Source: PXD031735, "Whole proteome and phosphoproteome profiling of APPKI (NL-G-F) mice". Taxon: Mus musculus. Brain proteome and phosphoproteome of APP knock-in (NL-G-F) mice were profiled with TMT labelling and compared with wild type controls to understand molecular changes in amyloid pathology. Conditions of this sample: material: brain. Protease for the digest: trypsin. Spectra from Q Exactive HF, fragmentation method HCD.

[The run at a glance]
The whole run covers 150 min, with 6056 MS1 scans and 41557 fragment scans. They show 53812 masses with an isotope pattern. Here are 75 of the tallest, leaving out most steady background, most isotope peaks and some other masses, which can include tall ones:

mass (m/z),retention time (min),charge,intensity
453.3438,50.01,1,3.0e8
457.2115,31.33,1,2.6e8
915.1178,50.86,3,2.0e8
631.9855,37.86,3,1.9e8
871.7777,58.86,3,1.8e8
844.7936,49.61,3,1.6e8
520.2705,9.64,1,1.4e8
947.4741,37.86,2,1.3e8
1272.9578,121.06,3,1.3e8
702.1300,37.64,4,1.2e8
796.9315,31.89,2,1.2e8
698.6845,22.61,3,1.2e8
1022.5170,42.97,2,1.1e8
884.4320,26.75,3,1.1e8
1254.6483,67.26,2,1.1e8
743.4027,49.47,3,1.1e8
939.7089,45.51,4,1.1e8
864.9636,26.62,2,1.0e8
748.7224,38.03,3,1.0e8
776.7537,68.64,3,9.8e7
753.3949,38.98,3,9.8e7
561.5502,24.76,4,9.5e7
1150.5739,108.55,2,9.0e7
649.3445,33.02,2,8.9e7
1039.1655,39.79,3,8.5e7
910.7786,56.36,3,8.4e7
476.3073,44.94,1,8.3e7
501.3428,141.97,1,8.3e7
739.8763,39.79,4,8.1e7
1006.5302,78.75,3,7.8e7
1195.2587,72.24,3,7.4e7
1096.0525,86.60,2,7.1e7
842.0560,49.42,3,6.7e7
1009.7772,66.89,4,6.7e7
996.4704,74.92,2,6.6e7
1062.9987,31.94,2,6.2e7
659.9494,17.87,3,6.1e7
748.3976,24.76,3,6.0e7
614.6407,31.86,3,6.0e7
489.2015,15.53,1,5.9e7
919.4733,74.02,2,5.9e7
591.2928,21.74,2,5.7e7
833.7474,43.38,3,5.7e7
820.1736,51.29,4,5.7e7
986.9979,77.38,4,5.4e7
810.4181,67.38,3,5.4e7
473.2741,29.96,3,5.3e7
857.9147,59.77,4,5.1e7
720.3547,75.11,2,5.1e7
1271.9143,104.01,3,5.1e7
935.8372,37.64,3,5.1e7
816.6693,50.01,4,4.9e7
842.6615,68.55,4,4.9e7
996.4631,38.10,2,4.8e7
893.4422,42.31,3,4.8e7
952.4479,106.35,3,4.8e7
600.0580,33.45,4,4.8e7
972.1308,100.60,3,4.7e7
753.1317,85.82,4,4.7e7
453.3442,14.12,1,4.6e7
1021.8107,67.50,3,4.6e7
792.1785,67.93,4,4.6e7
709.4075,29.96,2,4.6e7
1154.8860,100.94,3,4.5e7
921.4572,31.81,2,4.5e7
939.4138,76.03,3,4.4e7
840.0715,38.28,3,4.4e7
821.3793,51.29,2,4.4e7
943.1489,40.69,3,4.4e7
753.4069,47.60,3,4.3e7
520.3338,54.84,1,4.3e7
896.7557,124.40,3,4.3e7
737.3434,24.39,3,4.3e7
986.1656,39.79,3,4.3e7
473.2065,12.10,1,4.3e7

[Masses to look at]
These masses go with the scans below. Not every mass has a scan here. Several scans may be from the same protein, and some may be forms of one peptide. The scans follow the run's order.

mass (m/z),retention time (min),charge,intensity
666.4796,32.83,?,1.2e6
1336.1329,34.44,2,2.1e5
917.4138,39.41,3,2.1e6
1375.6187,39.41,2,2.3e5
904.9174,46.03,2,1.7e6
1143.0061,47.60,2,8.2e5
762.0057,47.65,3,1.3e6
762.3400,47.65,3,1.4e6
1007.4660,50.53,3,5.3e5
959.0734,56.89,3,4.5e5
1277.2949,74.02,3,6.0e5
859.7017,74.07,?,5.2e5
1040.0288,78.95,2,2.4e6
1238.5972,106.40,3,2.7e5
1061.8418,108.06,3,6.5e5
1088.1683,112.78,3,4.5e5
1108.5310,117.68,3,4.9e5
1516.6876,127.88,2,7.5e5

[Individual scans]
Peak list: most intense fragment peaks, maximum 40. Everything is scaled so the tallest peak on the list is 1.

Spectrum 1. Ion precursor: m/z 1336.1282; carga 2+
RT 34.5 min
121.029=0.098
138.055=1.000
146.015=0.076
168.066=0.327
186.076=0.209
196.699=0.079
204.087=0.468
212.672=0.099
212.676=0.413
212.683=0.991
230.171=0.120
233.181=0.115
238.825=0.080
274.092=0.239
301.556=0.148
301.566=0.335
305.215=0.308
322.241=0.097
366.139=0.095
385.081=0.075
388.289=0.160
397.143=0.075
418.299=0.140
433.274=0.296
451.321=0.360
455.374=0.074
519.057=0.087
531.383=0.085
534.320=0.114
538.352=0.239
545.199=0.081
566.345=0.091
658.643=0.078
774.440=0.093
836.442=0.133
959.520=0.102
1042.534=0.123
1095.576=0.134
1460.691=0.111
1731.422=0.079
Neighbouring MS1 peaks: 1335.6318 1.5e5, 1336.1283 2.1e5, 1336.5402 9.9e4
Candidate: [TMTpro]-QTTGSGS[Phospho]SQELDHEQYSK[TMTpro] with an M+1 precursor - very low; [TMTpro]-QTTGSGSS[Phospho]QELDHEQYSK[TMTpro] with an M+1 precursor - very low; [TMTpro]-QTTGSGS[Phospho]SQ[Deamidated]ELDHEQYSK[TMTpro] - very low
Protein: Regulating synaptic membrane exocytosis protein 1 (Rims1, Q99NE5), if the peptide is right
What each peak is under the best match: y1 (451.321); y2 (538.352); y6 (1095.576); b1 (433.274); b2 (534.320); b6 (836.442); cleaved tag (305.215)

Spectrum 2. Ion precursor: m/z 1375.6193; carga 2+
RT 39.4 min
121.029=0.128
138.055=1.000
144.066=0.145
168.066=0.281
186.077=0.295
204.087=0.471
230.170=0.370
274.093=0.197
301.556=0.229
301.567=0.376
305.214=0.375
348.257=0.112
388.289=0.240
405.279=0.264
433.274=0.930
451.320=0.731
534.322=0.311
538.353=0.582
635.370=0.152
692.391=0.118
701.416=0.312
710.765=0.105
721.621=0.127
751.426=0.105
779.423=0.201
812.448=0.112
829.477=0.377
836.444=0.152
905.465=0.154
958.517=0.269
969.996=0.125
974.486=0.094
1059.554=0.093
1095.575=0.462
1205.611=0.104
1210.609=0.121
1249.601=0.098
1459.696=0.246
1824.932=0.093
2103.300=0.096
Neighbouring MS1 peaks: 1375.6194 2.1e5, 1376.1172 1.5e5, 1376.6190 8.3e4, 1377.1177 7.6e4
Candidate: [TMTpro]-QTTGSGS[Phospho]S[Phospho]QELDHEQYSK[TMTpro] - very high
Protein: Regulating synaptic membrane exocytosis protein 1 (Rims1, Q99NE5)
What each peak is: y1 (451.320); y2 (538.353); y3 (701.416); y4 (829.477); y5 (958.517); y6 (1095.575); y7 (1210.609); b1 (433.274); b2 (534.322); b3 (635.370); b4 (692.391); b5 (779.423); b6 (836.444); y4-NH3 (812.448); b7-H3PO4 (905.465); a1 (405.279); a5 (751.426); cleaved tag (305.214)

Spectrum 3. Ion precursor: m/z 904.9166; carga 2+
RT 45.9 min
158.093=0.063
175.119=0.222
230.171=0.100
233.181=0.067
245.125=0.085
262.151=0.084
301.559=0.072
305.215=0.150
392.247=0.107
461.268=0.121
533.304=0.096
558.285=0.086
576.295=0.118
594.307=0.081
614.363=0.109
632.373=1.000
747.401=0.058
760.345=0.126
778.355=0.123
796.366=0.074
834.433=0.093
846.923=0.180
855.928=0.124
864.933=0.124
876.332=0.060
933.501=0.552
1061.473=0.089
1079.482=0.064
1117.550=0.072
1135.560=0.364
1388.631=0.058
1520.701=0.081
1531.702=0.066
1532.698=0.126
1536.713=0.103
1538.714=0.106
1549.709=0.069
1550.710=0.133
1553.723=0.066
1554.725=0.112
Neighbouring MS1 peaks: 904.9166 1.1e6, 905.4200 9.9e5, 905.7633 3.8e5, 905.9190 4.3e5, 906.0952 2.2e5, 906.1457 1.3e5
Candidate: [TMTpro]-SS[Phospho]DSDVSDVSAISR - moderate; [TMTpro]-SSDS[Phospho]DVSDVSAISR - very low
Protein: Regulating synaptic membrane exocytosis protein 1 (Rims1, Q99NE5)
What each peak is under the best match: y1 (175.119); y2 (262.151); y5 (533.304); y6 (632.373); y7 (747.401); y8 (834.433); y9 (933.501); y11 (1135.560); b1 (392.247); b5 (876.332); y1-NH3 (158.093); y2-NH3 (245.125); y6-H2O (614.363); y11-H2O (1117.550); b2-H3PO4 (461.268); b3-H3PO4 (576.295); b5-H3PO4 (778.355); b8-H3PO4 (1079.482); p-H3PO4²⁺ (855.928); cleaved tag (305.215)

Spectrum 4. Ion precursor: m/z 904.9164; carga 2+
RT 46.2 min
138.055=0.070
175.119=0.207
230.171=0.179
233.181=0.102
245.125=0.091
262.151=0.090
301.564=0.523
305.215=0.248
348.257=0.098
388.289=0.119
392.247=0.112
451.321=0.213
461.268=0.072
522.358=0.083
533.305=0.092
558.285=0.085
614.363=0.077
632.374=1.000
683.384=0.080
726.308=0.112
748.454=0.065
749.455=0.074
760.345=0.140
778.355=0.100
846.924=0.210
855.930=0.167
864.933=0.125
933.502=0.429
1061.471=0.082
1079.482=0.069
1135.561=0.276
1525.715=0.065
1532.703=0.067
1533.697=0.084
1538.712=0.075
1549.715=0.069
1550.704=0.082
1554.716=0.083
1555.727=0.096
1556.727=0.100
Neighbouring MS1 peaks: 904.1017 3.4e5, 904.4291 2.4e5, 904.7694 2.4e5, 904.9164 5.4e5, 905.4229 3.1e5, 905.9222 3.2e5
Candidate: [TMTpro]-SS[Phospho]DSDVSDVSAISR - high
Protein: Regulating synaptic membrane exocytosis protein 1 (Rims1, Q99NE5)
What each peak is: y1 (175.119); y2 (262.151); y5 (533.305); y6 (632.374); y9 (933.502); y11 (1135.561); b1 (392.247); y2-NH3 (245.125); y6-H2O (614.363); b2-H3PO4 (461.268); b5-H3PO4 (778.355); b8-H3PO4 (1079.482); p-H3PO4²⁺ (855.930); cleaved tag (305.215)

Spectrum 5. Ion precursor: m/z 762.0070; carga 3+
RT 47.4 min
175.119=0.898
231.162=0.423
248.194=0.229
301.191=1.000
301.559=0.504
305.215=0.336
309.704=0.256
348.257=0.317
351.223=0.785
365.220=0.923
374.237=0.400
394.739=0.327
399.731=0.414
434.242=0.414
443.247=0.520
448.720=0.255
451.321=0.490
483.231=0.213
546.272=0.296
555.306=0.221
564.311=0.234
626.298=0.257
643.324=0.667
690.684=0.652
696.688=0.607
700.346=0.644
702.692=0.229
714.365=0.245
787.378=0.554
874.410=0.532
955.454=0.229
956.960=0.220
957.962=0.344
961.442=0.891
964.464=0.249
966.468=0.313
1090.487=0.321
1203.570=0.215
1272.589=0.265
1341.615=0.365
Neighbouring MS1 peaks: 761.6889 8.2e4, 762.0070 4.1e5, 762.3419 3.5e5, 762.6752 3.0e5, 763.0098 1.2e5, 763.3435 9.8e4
Candidate: [+304.2071]-RAS[+79.9663]QS[+79.9663]SLESSSGPPC[+58.0055]IR - moderate; [+304.2071]-RAS[+79.9663]QSS[+79.9663]LESSSGPPC[+58.0055]IR - very low
Protein: Regulating synaptic membrane exocytosis protein 1 (Rims1, Q99NE5)
What each peak is under the best match: y1 (175.119); y4 (546.272); y5 (643.324); y6 (700.346); y7 (787.378); y8 (874.410); y9 (961.442); y10 (1090.487); y11 (1203.570); b1²⁺ (231.162); y5-NH3 (626.298); y12-H2O (1272.589); b3-H3PO4²⁺ (301.191); b4-H3PO4²⁺ (365.220); b5-H3PO4²⁺ (448.720); cleaved tag (305.215)

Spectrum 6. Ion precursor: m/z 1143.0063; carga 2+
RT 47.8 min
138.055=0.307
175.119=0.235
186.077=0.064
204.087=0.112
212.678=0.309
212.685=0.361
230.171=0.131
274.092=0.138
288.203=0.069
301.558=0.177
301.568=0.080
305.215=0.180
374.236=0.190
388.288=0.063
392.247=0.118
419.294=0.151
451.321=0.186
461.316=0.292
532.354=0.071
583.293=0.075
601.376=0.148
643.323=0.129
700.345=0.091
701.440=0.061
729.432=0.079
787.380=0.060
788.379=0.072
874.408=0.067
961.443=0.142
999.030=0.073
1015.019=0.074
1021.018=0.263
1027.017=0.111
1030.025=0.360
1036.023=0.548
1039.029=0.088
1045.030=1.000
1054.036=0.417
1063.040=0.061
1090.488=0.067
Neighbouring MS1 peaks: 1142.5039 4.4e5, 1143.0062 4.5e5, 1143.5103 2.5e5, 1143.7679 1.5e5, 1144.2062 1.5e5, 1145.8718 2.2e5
Candidate: [+304.2071]-RAS[+79.9663]QSS[+79.9663]LESSSGPPC[+58.0055]IR with an M+1 precursor - low; [+304.2071]-RAS[+79.9663]QS[+79.9663]SLESSSGPPC[+58.0055]IR with an M+1 precursor - very low; [+304.2071]-RASQS[+79.9663]S[+79.9663]LESSSGPPC[+58.0055]IR with an M+1 precursor - very low
Protein: Regulating synaptic membrane exocytosis protein 1 (Rims1, Q99NE5)
What each peak is under the best match: y1 (175.119); y2 (288.203); y5 (643.323); y6 (700.345); y7 (787.380); y8 (874.408); y9 (961.443); y10 (1090.488); b1 (461.316); b2 (532.354); b3-H3PO4 (601.376); b4-H3PO4 (729.432); cleaved tag (305.215); y7 isotope (788.379)

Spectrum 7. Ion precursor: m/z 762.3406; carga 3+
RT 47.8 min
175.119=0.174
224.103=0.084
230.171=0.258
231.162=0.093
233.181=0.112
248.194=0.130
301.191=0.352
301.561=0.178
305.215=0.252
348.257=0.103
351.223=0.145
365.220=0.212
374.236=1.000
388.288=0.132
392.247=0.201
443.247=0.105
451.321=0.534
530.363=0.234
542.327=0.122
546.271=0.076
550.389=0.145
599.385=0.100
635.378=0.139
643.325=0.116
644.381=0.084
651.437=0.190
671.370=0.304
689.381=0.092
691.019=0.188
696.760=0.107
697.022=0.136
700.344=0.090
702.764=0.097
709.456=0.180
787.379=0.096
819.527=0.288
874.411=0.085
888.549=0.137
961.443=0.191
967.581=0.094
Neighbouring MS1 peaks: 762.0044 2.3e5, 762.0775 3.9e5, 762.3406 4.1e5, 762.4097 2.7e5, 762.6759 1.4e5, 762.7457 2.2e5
Candidate: [+304.2071]-RAS[+79.9663]QSS[+79.9663]LESSSGPPC[+58.0055]IR with an M+1 precursor - low; [+304.2071]-RAS[+79.9663]QS[+79.9663]SLESSSGPPC[+58.0055]IR with an M+1 precursor - very low
Protein: Regulating synaptic membrane exocytosis protein 1 (Rims1, Q99NE5)
What each peak is under the best match: y1 (175.119); y4 (546.271); y5 (643.325); y6 (700.344); y7 (787.379); y8 (874.411); y9 (961.443); b1²⁺ (231.162); b3-H3PO4²⁺ (301.191); b4-H3PO4²⁺ (365.220); cleaved tag (305.215)

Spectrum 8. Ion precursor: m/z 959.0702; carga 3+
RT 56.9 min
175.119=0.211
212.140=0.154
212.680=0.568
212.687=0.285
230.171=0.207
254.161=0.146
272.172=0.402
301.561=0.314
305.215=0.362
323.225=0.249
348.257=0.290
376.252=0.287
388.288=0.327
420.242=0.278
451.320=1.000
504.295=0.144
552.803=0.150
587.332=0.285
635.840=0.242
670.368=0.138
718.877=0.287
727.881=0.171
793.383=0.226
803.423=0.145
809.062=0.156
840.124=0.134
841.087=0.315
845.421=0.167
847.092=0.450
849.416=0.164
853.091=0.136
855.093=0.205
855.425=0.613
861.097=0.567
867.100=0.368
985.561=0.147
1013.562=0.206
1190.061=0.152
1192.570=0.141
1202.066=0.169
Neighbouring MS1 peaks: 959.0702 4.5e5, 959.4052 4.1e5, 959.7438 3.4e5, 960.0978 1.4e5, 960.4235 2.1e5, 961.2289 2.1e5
Candidate: none found

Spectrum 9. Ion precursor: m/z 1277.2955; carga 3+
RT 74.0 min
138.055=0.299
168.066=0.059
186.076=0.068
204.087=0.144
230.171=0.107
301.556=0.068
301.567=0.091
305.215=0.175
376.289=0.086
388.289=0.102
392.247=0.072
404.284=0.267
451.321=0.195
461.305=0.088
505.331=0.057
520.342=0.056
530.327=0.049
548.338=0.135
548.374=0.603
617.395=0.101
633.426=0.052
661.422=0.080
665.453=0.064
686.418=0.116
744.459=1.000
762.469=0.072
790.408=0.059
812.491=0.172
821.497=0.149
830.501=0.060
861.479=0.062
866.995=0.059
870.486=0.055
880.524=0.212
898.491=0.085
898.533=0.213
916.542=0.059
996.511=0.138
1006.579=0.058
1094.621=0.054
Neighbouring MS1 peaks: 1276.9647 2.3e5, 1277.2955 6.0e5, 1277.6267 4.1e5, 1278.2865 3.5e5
Candidate: [+304.2071]-SRS[+79.9663]SEHSSIRTLC[+58.0055]SM[+15.9949]HHLAPGGSAPPSPLLTR with an M+2 precursor - very low; [+304.2071]-SRSSEHSSIRTLC[+58.0055]SM[+15.9949]HHLAPGGS[+79.9663]APPSPLLTR with an M+2 precursor - very low; [+304.2071]-SRSS[+79.9663]EHSSIRTLC[+58.0055]SM[+15.9949]HHLAPGGSAPPSPLLTR with an M+2 precursor - very low; [+304.2071]-SRSSEHSSIRTLC[+58.0055]S[+79.9663]M[+15.9949]HHLAPGGSAPPSPLLTR with an M+2 precursor - very low
Protein: Regulating synaptic membrane exocytosis protein 1 (Rims1, Q99NE5), if the peptide is right
What each peak is under the best match: y6 (686.418); y8 (880.524); b1 (392.247); b2 (548.338); b2-H2O (530.327); cleaved tag (305.215)

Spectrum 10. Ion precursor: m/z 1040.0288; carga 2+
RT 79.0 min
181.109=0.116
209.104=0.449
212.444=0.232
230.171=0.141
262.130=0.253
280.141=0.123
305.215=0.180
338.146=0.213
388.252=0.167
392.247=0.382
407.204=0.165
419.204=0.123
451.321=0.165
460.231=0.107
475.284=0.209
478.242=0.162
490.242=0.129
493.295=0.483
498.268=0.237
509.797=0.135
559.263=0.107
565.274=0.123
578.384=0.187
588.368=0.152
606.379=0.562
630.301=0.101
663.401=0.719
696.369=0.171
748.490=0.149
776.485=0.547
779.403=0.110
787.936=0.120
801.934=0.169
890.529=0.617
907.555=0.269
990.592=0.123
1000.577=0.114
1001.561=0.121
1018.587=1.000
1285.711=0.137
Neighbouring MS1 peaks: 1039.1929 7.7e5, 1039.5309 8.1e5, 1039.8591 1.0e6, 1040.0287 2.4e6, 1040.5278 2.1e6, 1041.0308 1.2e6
Candidate: [TMTpro]-STS[Phospho]QLSQTESGHK[TMTpro] with an M+1 precursor - very low; [TMTpro]-STSQLSQTES[Phospho]GHK[TMTpro] with an M+1 precursor - very low; [TMTpro]-STSQLS[Phospho]QTESGHK[TMTpro] with an M+1 precursor - very low
Protein: Regulating synaptic membrane exocytosis protein 1 (Rims1, Q99NE5), if the peptide is right
What each peak is under the best match: y1 (451.321); y2 (588.368); b1 (392.247); b2 (493.295); b2-H2O (475.284); cleaved tag (305.215)

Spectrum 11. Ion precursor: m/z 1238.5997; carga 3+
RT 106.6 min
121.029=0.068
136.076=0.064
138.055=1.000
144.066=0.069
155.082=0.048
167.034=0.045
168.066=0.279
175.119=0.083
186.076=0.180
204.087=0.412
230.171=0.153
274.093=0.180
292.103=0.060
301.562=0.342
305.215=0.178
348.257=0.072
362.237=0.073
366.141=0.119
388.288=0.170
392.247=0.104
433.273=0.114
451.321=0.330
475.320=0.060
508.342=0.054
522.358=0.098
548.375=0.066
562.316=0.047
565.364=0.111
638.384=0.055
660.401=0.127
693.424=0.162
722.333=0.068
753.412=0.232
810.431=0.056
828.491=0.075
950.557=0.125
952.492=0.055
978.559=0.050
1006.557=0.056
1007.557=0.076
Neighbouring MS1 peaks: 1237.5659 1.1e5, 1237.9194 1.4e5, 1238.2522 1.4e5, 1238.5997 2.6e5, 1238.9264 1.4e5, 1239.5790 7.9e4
Candidate: [TMTpro]-STSVSGEIY[Phospho]TLEHNDGSQSDTAVGTVGAGGK[TMTpro] with an M+1 precursor - very low; [TMTpro]-STSVSGEIYTLEHNDGS[Phospho]QSDTAVGTVGAGGK[TMTpro] with an M+1 precursor - very low; [TMTpro]-STSVSGEIYTLEHNDGSQS[Phospho]DTAVGTVGAGGK[TMTpro] with an M+1 precursor - very low; [TMTpro]-STSVSGEIYTLEHNDGSQSDT[Phospho]AVGTVGAGGK[TMTpro] with an M+1 precursor - very low
Protein: Regulating synaptic membrane exocytosis protein 1 (Rims1, Q99NE5), if the peptide is right
What each peak is under the best match: y1 (451.321); y2 (508.342); y3 (565.364); y5 (693.424); y8 (950.557); b1 (392.247); b7 (952.492); b3-H2O (562.316); imm Y (136.076); cleaved tag (305.215)

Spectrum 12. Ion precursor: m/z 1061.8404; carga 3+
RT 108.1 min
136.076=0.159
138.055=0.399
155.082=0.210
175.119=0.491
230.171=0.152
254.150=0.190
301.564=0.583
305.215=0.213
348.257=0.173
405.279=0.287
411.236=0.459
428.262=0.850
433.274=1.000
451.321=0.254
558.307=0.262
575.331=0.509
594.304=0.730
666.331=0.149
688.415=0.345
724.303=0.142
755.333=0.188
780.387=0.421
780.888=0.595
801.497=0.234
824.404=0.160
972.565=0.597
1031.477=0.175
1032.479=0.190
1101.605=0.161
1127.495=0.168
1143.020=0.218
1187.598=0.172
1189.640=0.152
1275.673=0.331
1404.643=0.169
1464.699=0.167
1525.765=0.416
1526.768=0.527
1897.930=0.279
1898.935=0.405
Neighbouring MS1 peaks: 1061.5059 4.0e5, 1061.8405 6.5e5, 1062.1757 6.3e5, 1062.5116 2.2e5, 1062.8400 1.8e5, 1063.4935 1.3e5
Candidate: [TMTpro]-QPSRESTDGS[Phospho]IN[Deamidated]SYSSEGNLIFPGVR with an M+1 precursor - low; [TMTpro]-QPS[Phospho]RESTDGSINSYSSEGNLIFPGVR with an M+2 precursor - very low; [TMTpro]-QPSRES[Phospho]TDGSINSYSSEGNLIFPGVR with an M+2 precursor - very low
Protein: Regulating synaptic membrane exocytosis protein 1 (Rims1, Q99NE5)
What each peak is under the best match: y1 (175.119); y4 (428.262); y5 (575.331); y6 (688.415); y7 (801.497); y9 (972.565); y10 (1101.605); y12 (1275.673); y14 (1525.765); b1 (433.274); y4-NH3 (411.236); y5-NH3 (558.307); b8-H2O (1187.598); b8-H2O²⁺ (594.304); b10-H3PO4²⁺ (666.331); b12-H3PO4²⁺ (780.387); a1 (405.279); internal-PG (155.082); internal-PGV (254.150); imm Y (136.076); cleaved tag (305.215); b12-H3PO4²⁺ isotope (780.888); y14 isotope (1526.768)

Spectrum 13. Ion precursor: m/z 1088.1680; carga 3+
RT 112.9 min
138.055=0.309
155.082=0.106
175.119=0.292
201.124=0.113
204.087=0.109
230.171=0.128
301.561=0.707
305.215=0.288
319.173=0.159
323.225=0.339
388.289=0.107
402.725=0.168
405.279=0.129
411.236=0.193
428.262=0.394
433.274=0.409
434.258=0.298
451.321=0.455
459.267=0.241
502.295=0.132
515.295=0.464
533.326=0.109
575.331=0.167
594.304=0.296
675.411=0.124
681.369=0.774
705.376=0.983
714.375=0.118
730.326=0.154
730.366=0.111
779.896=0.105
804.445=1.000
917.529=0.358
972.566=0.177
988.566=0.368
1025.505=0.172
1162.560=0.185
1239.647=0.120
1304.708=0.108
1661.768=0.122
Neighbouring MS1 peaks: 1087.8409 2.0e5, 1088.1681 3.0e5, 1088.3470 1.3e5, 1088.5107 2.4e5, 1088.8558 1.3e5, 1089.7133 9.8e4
Candidate: [TMTpro]-QPS[Phospho]RESTDGSINSYSS[Phospho]EGNLIFPGVR with an M+1 precursor - very low; [TMTpro]-QPS[Phospho]RESTDGSINSYS[Phospho]SEGNLIFPGVR with an M+1 precursor - very low; [TMTpro]-QPSRES[Phospho]TDGSINSYSS[Phospho]EGNLIFPGVR with an M+1 precursor - very low; [TMTpro]-QPSRES[Phospho]TDGSINSYS[Phospho]SEGNLIFPGVR with an M+1 precursor - very low
Protein: Regulating synaptic membrane exocytosis protein 1 (Rims1, Q99NE5), if the peptide is right
What each peak is under the best match: y1 (175.119); y4 (428.262); y5 (575.331); y9 (972.566); b1 (433.274); y4-NH3 (411.236); b8-H3PO4²⁺ (594.304); b12-H3PO4²⁺ (779.896); a1 (405.279); cleaved tag (305.215)

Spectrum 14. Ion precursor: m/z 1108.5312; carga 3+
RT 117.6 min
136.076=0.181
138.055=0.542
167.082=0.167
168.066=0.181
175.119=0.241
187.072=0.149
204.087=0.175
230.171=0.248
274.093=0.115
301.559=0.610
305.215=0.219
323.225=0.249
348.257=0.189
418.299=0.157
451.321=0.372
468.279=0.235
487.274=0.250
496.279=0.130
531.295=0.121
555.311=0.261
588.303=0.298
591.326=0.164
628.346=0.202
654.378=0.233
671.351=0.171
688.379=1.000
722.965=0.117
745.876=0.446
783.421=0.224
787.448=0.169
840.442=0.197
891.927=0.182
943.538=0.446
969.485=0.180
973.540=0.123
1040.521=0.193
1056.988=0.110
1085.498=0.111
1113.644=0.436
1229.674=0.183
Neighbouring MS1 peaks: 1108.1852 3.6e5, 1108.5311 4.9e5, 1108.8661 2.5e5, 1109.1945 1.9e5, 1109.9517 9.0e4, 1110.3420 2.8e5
Candidate: [TMTpro]-SQRIS[Phospho]DSDISDYEVDDGIGVVPPVGYR with an M+1 precursor - low; [TMTpro]-S[Phospho]QRISDSDISDYEVDDGIGVVPPVGYR with an M+1 precursor - very low; [TMTpro]-SQRISDS[Phospho]DISDYEVDDGIGVVPPVGYR with an M+1 precursor - very low
Protein: Regulating synaptic membrane exocytosis protein 1 (Rims1, Q99NE5)
What each peak is under the best match: y1 (175.119); y5 (591.326); y6 (688.379); y7 (787.448); y9 (943.538); y11 (1113.644); y6-NH3 (671.351); b6-H3PO4 (973.540); b6-H3PO4²⁺ (487.274); b8-H3PO4²⁺ (588.303); b11-H3PO4²⁺ (745.876); b13-H3PO4²⁺ (891.927); imm Y (136.076); cleaved tag (305.215)

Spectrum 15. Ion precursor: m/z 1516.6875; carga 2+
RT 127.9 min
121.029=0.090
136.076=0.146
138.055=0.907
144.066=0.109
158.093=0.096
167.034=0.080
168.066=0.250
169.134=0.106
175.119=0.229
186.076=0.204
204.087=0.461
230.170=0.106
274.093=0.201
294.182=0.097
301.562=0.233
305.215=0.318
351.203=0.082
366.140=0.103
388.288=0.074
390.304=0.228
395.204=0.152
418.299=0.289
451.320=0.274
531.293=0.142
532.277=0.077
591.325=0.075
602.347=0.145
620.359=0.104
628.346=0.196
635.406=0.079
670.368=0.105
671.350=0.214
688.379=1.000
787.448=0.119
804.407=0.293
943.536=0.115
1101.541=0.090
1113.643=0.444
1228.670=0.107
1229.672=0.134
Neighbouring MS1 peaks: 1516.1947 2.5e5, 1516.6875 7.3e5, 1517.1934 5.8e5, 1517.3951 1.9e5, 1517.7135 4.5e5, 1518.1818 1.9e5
Candidate: [TMTpro]-ISDS[Phospho]DISDY[Phospho]EVDDGIGVVPPVGYR with an M+1 precursor - low; [TMTpro]-ISDS[Phospho]DIS[Phospho]DYEVDDGIGVVPPVGYR with an M+1 precursor - very low
Protein: Regulating synaptic membrane exocytosis protein 1 (Rims1, Q99NE5), if the peptide is right
What each peak is under the best match: y1 (175.119); y3 (395.204); y5 (591.325); y6 (688.379); y7 (787.448); y9 (943.536); y11 (1113.643); y12 (1228.670); b1 (418.299); b3 (620.359); y1-NH3 (158.093); y6-NH3 (671.350); b3-H2O (602.347); b5-H3PO4 (804.407); a1 (390.304); internal-VPP (294.182); internal-PPVG (351.203); imm Y (136.076); cleaved tag (305.215); y12 isotope (1229.672)

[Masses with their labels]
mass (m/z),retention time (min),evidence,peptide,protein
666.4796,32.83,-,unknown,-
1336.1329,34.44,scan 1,[TMTpro]-QTTGSGS[Phospho]SQELDHEQYSK[TMTpro] with an M+1 precursor (only a guess),"Rims1, if the peptide is right"
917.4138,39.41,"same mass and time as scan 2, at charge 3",[TMTpro]-QTTGSGS[Phospho]S[Phospho]QELDHEQYSK[TMTpro],Rims1
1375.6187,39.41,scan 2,[TMTpro]-QTTGSGS[Phospho]S[Phospho]QELDHEQYSK[TMTpro],Rims1
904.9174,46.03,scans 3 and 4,[TMTpro]-SS[Phospho]DSDVSDVSAISR,Rims1
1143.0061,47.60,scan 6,[+304.2071]-RAS[+79.9663]QSS[+79.9663]LESSSGPPC[+58.0055]IR with an M+1 precursor (site uncertain),Rims1
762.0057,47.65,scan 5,[+304.2071]-RAS[+79.9663]QS[+79.9663]SLESSSGPPC[+58.0055]IR (site uncertain),Rims1
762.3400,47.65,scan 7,[+304.2071]-RAS[+79.9663]QSS[+79.9663]LESSSGPPC[+58.0055]IR with an M+1 precursor (site uncertain),Rims1
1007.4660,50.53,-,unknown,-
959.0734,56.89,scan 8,unknown,-
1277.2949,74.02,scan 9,[+304.2071]-SRS[+79.9663]SEHSSIRTLC[+58.0055]SM[+15.9949]HHLAPGGSAPPSPLLTR with an M+2 precursor (only a guess),"Rims1, if the peptide is right"
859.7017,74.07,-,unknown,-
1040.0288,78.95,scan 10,[TMTpro]-STS[Phospho]QLSQTESGHK[TMTpro] with an M+1 precursor (only a guess),"Rims1, if the peptide is right"
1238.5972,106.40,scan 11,[TMTpro]-STSVSGEIY[Phospho]TLEHNDGSQSDTAVGTVGAGGK[TMTpro] with an M+1 precursor (only a guess),"Rims1, if the peptide is right"
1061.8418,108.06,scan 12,[TMTpro]-QPSRESTDGS[Phospho]IN[Deamidated]SYSSEGNLIFPGVR with an M+1 precursor (modification uncertain),Rims1
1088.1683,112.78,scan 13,[TMTpro]-QPS[Phospho]RESTDGSINSYSS[Phospho]EGNLIFPGVR with an M+1 precursor (only a guess),"Rims1, if the peptide is right"
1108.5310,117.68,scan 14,[TMTpro]-SQRIS[Phospho]DSDISDYEVDDGIGVVPPVGYR with an M+1 precursor (site uncertain),Rims1
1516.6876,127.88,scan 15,[TMTpro]-ISDS[Phospho]DISDY[Phospho]EVDDGIGVVPPVGYR with an M+1 precursor (only a guess),"Rims1, if the peptide is right"

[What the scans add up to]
- Scans 2, 3, 4, 5, 6, 7, 12 and 14: 5 peptides of Regulating synaptic membrane exocytosis protein 1 (Rims1, Q99NE5). These scans cover residues 736-762, 1075-1092, 1110-1123, 1255-1280 and 1446-1462 of its 1463 residues. Scans 1, 9, 10, 11, 13 and 15 may belong here too.